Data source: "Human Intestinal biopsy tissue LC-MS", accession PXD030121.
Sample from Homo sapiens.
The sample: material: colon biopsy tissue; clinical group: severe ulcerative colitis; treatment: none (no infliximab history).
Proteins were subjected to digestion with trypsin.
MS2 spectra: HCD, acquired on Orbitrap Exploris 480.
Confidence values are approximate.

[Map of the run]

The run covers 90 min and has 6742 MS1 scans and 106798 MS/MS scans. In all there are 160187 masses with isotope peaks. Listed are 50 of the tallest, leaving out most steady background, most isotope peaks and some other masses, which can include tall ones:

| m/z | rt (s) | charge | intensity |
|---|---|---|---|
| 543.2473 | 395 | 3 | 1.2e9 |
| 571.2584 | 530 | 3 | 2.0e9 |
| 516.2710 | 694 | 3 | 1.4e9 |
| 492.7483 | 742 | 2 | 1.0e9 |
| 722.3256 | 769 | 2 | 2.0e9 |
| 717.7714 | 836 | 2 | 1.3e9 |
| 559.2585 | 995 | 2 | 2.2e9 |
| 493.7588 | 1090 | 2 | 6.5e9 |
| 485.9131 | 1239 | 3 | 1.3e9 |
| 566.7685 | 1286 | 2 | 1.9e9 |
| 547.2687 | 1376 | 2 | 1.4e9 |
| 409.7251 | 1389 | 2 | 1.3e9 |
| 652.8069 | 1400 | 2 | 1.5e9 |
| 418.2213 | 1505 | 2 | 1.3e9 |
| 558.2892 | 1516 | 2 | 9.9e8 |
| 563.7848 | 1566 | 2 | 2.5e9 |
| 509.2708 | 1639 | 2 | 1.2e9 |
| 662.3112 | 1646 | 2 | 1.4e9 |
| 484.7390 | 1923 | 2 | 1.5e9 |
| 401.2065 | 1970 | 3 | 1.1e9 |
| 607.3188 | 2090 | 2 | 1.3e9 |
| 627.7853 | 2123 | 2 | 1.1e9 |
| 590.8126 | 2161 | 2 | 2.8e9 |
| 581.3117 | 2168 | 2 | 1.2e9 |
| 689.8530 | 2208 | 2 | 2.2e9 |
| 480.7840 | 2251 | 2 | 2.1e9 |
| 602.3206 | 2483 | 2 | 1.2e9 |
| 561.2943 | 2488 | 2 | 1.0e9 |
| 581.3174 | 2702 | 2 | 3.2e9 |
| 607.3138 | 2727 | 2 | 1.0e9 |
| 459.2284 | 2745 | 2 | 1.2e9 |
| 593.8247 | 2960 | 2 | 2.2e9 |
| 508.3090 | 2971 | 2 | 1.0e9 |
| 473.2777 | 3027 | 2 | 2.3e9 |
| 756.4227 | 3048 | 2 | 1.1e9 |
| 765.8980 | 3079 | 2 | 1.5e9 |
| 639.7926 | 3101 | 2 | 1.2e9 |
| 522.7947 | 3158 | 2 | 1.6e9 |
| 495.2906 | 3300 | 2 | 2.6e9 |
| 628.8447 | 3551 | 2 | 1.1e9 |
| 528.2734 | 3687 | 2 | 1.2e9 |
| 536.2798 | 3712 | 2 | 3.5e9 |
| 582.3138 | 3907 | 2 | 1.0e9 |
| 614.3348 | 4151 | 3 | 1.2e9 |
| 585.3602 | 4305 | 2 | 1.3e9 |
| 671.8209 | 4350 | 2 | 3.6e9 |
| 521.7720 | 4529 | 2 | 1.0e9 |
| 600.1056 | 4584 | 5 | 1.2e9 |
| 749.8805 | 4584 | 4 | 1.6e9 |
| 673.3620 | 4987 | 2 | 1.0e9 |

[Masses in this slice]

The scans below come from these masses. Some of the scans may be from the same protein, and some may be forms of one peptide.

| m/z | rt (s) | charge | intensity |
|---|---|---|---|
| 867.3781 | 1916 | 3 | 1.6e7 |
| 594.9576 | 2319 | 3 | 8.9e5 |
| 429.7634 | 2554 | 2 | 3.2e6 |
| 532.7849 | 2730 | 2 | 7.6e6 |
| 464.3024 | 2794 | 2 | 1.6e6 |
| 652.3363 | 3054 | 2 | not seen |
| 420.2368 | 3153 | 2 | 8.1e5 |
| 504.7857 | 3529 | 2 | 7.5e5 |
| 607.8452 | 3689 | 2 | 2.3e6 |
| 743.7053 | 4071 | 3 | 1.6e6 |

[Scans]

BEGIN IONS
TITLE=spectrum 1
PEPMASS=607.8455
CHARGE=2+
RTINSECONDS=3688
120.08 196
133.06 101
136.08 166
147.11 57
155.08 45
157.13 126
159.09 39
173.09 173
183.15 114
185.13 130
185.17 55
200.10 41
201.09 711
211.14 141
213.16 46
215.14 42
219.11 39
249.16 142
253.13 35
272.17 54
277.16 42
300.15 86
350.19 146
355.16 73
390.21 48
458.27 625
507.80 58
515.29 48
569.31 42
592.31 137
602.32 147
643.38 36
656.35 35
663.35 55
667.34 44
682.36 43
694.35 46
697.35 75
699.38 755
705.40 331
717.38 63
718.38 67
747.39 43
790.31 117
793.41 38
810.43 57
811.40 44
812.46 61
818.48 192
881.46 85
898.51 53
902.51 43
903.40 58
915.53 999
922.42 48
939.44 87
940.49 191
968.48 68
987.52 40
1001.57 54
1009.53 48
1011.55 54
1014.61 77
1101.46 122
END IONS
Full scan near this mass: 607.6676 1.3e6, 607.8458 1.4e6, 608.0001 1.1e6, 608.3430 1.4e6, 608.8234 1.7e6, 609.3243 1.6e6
First choice: AEVPLIMNSIK
Assignment confidence: confident
Source protein: Protein N-terminal asparagine amidohydrolase (NTAN1, Q96AB6)
Assigned peaks: 147.11 -> y1, 173.09 -> a2, 183.15 -> internal PL-CO, 201.09 -> b2, 211.14 -> internal PL, 300.15 -> b3, 458.27 -> y8++, 507.80 -> y9++, 592.31 -> y5, 656.35 -> internal PLIMNS, 705.40 -> y6, 818.48 -> y7, 898.51 -> y8-NH3, 915.53 -> y8, 1014.61 -> y9

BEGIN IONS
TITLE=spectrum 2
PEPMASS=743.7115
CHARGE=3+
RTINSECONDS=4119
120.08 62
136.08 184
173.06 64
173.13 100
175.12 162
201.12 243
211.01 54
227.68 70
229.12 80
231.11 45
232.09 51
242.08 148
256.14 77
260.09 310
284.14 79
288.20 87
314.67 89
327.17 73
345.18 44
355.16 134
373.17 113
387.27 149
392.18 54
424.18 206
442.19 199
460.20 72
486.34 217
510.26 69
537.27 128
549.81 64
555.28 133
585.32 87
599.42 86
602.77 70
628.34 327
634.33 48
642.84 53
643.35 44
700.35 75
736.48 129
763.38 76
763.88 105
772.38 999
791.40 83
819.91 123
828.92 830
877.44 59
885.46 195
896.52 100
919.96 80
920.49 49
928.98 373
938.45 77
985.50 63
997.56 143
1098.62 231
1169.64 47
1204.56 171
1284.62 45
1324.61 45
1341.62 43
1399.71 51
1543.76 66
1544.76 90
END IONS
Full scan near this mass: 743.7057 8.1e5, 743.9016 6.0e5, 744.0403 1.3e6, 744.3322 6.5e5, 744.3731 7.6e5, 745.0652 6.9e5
First choice: DGSISILGSDDATTC[Carbamidomethyl]HIVVLR
Assignment confidence: confident
Source protein: Protein N-terminal asparagine amidohydrolase (NTAN1, Q96AB6)
Assigned peaks: 173.06 -> b2, 173.13 -> internal SI-CO, 175.12 -> y1, 201.12 -> internal SI, 232.09 -> a3, 242.08 -> b3-H2O, 260.09 -> b3, 288.20 -> y2, 345.18 -> a4, 355.16 -> b4-H2O, 373.17 -> b4, 387.27 -> y3, 442.19 -> b5-H2O, 460.20 -> b5, 486.34 -> y4, 549.81 -> y9++, 555.28 -> b6-H2O, 585.32 -> y10++, 599.42 -> y5, 634.33 -> y11-NH3++, 642.84 -> y11++, 700.35 -> y12++, 736.48 -> y6, 763.38 -> y14-H2O++, 763.88 -> y14-NH3++, 772.38 -> y14++, 819.91 -> y15-H2O++, 828.92 -> y15++, 885.46 -> y16++, 896.52 -> y7, 919.96 -> y17-H2O++, 928.98 -> y17++, 985.50 -> y18++, 997.56 -> y8, 1098.62 -> y9, 1169.64 -> y10, 1399.71 -> y12, 1543.76 -> y14, 1544.76 -> y14 isotope

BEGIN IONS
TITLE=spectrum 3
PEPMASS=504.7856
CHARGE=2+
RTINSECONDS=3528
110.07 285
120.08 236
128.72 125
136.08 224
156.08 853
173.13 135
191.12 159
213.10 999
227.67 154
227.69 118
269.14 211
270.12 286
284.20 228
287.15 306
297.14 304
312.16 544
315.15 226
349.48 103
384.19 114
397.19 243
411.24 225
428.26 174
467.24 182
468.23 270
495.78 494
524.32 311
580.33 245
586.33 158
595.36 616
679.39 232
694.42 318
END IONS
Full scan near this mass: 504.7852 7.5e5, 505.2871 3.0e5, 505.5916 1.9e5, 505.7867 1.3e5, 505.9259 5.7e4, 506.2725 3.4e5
First choice: QWVALVVGH
Assignment confidence: confident
Source protein: Puromycin-sensitive aminopeptidase (NPEPPS, P55786) (or a close relative)
Assigned peaks: 110.07 -> imm(H), 156.08 -> y1, 213.10 -> y2, 284.20 -> internal VAL, 287.15 -> a2, 297.14 -> b2-H2O, 312.16 -> y3, 315.15 -> b2, 397.19 -> b3-NH3, 411.24 -> y4, 467.24 -> b4-H2O, 468.23 -> b4-NH3, 495.78 -> prec-H2O++, 524.32 -> y5, 580.33 -> b5-H2O, 595.36 -> y6, 679.39 -> b6-H2O, 694.42 -> y7

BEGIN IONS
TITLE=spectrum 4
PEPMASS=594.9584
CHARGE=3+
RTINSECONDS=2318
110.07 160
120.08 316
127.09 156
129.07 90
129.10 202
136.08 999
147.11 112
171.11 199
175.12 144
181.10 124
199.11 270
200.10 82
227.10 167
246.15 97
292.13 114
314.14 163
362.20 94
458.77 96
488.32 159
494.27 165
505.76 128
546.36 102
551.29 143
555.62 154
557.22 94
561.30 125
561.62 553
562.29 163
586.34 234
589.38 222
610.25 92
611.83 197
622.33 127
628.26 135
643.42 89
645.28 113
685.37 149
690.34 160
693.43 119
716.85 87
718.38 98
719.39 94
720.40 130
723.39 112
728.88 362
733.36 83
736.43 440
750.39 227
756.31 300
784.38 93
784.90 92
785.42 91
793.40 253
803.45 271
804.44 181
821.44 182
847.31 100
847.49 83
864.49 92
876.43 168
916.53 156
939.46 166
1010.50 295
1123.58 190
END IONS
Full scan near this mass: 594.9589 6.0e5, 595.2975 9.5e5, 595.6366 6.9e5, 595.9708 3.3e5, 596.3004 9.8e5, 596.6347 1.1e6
First choice: AGPESDAQYQFTGIK[Carbamyl]K
Assignment confidence: fairly confident
Source protein: ATP synthase F(0) complex subunit k, mitochondrial (ATP5MK, Q96IX5)
Assigned peaks: 120.08 -> imm(F), 129.07 -> b2, 129.10 -> y1-H2O, 136.08 -> imm(Y), 147.11 -> y1, 314.14 -> internal PES, 488.32 -> y4, 557.22 -> b6, 610.25 -> b7-H2O, 628.26 -> b7, 736.43 -> y6, 756.31 -> b8, 864.49 -> y7

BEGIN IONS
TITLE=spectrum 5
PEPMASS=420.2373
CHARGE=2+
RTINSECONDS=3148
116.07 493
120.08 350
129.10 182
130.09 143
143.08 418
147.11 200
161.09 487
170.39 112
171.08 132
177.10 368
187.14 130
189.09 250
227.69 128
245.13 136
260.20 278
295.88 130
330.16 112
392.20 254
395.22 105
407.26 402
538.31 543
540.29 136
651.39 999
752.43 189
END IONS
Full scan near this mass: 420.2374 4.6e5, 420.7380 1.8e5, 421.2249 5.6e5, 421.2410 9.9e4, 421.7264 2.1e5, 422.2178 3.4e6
First choice: STLMFLK
Assignment confidence: confident
Source protein: Protein N-terminal asparagine amidohydrolase (NTAN1, Q96AB6)
Assigned peaks: 120.08 -> imm(F), 129.10 -> y1-H2O, 130.09 -> y1-NH3, 147.11 -> y1, 161.09 -> a2, 171.08 -> b2-H2O, 189.09 -> b2, 245.13 -> internal LM, 260.20 -> y2, 392.20 -> internal LMF, 407.26 -> y3, 538.31 -> y4, 651.39 -> y5, 752.43 -> y6

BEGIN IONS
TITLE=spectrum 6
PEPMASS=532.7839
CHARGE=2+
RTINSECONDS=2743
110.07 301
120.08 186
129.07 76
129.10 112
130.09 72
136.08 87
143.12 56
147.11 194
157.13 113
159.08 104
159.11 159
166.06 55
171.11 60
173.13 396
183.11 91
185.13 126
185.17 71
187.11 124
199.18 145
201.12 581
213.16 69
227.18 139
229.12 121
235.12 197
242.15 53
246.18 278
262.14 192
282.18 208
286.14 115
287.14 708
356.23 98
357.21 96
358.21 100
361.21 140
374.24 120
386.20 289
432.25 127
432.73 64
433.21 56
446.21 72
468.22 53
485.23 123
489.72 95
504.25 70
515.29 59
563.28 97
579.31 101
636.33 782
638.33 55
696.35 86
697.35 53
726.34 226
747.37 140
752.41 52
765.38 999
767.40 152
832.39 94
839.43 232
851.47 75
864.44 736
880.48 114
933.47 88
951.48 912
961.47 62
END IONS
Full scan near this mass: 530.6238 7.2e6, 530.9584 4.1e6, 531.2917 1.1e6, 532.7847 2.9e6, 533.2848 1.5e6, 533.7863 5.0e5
First choice: LSVEGFAVDK
Assignment confidence: confident
Source protein: Puromycin-sensitive aminopeptidase (NPEPPS, P55786)
Assigned peaks: 120.08 -> imm(F), 129.10 -> y1-H2O, 130.09 -> y1-NH3, 143.12 -> internal AV-CO, 147.11 -> y1, 159.11 -> internal SV-CO, 171.11 -> internal AV, 173.13 -> a2, 183.11 -> b2-H2O, 187.11 -> internal SV, 201.12 -> b2, 229.12 -> internal VE, 262.14 -> y2, 282.18 -> b3-H2O, 286.14 -> internal VEG, 361.21 -> y3, 432.73 -> y8++, 579.31 -> y5, 636.33 -> y6, 747.37 -> y7-H2O, 765.38 -> y7, 864.44 -> y8, 933.47 -> y9-H2O, 951.48 -> y9

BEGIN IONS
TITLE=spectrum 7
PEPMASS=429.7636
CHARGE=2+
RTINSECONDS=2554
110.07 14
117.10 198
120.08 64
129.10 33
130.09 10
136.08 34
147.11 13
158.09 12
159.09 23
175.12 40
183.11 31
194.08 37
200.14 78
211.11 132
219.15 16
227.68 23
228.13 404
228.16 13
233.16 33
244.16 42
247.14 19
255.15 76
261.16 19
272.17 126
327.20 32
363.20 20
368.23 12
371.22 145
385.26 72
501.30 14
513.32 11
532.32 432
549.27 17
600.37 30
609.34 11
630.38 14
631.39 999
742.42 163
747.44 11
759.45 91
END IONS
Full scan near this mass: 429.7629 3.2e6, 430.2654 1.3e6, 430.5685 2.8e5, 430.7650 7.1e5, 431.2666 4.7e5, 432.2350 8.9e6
First choice: VQVFLPR
Assignment confidence: confident
Source protein: Serpin B8 (SERPINB8, P50452)
Assigned peaks: 120.08 -> imm(F), 158.09 -> y1-NH3, 175.12 -> y1, 200.14 -> a2, 211.11 -> b2-NH3, 219.15 -> internal VF-CO, 228.13 -> b2, 233.16 -> internal FL-CO, 247.14 -> internal VF, 255.15 -> y2-NH3, 261.16 -> internal FL, 272.17 -> y2, 327.20 -> b3, 368.23 -> y3-NH3, 385.26 -> y3, 532.32 -> y4, 631.39 -> y5, 742.42 -> y6-NH3, 759.45 -> y6

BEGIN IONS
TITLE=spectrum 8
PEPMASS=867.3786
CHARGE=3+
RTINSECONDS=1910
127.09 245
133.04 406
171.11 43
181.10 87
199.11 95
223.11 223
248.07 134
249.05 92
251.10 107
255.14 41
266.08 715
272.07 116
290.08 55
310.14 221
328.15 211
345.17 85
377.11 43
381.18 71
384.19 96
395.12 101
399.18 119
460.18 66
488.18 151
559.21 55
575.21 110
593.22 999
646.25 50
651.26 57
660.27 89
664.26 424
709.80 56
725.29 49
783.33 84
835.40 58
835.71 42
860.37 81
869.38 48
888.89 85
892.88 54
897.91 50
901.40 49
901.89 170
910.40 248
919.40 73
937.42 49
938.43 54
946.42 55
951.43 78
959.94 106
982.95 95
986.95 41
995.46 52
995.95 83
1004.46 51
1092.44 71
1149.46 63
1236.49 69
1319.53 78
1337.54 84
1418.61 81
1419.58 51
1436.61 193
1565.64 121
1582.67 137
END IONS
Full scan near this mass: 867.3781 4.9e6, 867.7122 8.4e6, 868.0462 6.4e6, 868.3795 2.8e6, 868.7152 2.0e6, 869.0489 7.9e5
First choice: SYSC[Carbamidomethyl]QVTHEGSTVEK[Carbamyl]TVAPTEC[Carbamidomethyl]S
Assignment confidence: fairly confident
Source protein: Immunoglobulin lambda-1 light chain (P0DOX8) (or a close relative)
Assigned peaks: 133.04 -> imm(C(cam)), 171.11 -> internal VA, 181.10 -> internal PT-H2O, 199.11 -> internal PT, 223.11 -> a2, 248.07 -> y2-H2O, 251.10 -> b2, 266.08 -> y2, 272.07 -> internal EC[Carbamidomethyl]-H2O, 290.08 -> internal EC[Carbamidomethyl], 310.14 -> a3, 328.15 -> internal PTE, 345.17 -> internal GSTV, 377.11 -> y3-H2O, 395.12 -> y3, 399.18 -> internal APTE, 488.18 -> internal PTEC[Carbamidomethyl], 575.21 -> y5-H2O, 593.22 -> y5, 646.25 -> y6-H2O, 660.27 -> b12-H2O++, 664.26 -> y6, 709.80 -> b13-H2O++, 725.29 -> b6, 783.33 -> b14++, 860.37 -> b15-NH3++, 910.40 -> b16-H2O++, 919.40 -> b16++, 938.43 -> y17++, 995.95 -> b18-NH3++, 1004.46 -> b18++, 1092.44 -> b9, 1149.46 -> b10, 1236.49 -> b11, 1319.53 -> b12-H2O, 1337.54 -> b12, 1418.61 -> b13-H2O, 1419.58 -> b13-NH3, 1436.61 -> b13, 1565.64 -> b14

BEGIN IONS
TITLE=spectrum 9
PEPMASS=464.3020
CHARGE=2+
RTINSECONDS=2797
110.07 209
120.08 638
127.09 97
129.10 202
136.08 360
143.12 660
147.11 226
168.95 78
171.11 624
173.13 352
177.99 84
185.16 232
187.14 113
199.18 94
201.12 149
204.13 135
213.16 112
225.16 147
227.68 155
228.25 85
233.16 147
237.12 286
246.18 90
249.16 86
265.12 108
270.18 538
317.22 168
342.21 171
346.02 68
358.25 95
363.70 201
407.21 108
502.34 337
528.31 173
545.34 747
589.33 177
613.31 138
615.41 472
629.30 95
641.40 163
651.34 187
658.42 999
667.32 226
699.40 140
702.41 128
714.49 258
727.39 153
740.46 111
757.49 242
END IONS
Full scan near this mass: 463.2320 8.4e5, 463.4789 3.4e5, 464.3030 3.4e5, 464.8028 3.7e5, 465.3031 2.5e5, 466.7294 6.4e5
First choice: GLVLGK[Carbamyl]LGK
Assignment confidence: fairly confident
Source protein: Puromycin-sensitive aminopeptidase (NPEPPS, P55786)
Assigned peaks: 129.10 -> y1-H2O, 143.12 -> a2, 147.11 -> y1, 171.11 -> b2, 185.16 -> internal LV-CO, 204.13 -> y2, 213.16 -> internal LV, 270.18 -> b3, 317.22 -> y3, 342.21 -> internal LGK[Carbamyl], 528.31 -> y5-NH3, 545.34 -> y5, 641.40 -> y6-NH3, 658.42 -> y6, 740.46 -> y7-NH3, 757.49 -> y7

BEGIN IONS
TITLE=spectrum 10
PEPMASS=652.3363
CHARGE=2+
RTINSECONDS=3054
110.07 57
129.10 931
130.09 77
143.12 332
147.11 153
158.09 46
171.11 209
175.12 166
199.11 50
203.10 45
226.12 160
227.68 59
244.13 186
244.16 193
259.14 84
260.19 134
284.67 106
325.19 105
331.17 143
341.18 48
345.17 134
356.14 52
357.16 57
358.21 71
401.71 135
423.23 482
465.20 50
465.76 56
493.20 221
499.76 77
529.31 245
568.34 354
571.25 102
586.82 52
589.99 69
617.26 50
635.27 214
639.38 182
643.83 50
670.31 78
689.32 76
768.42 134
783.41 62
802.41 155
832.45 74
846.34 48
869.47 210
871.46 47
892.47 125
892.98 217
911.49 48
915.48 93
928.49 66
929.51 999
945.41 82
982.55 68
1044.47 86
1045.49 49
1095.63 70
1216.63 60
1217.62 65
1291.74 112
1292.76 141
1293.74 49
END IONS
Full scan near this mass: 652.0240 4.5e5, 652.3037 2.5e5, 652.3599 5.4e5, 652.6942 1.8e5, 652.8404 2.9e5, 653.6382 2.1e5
First choice: MDKPEMNVVLK
Assignment confidence: confident
Source protein: Puromycin-sensitive aminopeptidase (NPEPPS, P55786)
Assigned peaks: 129.10 -> y1-H2O, 130.09 -> y1-NH3, 147.11 -> y1, 260.19 -> y2, 341.18 -> internal DKP, 357.16 -> b3-H2O, 529.31 -> y9++, 571.25 -> internal PEMNV, 586.82 -> y10++, 643.83 -> prec-NH3++, 670.31 -> internal PEMNVV, 832.45 -> y7, 846.34 -> b7, 911.49 -> y8-H2O, 929.51 -> y8, 945.41 -> b8, 1044.47 -> b9

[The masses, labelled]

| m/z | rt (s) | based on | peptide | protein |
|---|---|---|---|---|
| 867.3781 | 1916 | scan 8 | SYSC[Carbamidomethyl]QVTHEGSTVEK[Carbamyl]TVAPTEC[Carbamidomethyl]S | Immunoglobulin lambda-1 light chain (P0DOX8) (or a close relative) |
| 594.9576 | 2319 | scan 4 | AGPESDAQYQFTGIK[Carbamyl]K | ATP5MK |
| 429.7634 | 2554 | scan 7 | VQVFLPR | SERPINB8 |
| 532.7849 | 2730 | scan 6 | LSVEGFAVDK | NPEPPS |
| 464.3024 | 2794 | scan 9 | GLVLGK[Carbamyl]LGK | NPEPPS |
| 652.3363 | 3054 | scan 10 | MDKPEMNVVLK | NPEPPS |
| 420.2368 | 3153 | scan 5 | STLMFLK | NTAN1 |
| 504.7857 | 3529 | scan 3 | QWVALVVGH | NPEPPS (or a close relative) |
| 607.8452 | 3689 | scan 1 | AEVPLIMNSIK | NTAN1 |
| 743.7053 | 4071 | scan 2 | DGSISILGSDDATTC[Carbamidomethyl]HIVVLR | NTAN1 |

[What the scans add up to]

- Scans 1, 2 and 5: 3 peptides of Protein N-terminal asparagine amidohydrolase (NTAN1, Q96AB6). These scans cover residues 61-81, 100-110 and 270-276 of its 310 residues.
- Scans 3, 6, 9 and 10: 4 peptides of Puromycin-sensitive aminopeptidase (NPEPPS, P55786). These scans cover residues 344-352, 561-571, 707-715 and 854-863 of its 919 residues. 1 of the peptides could also come from a close relative.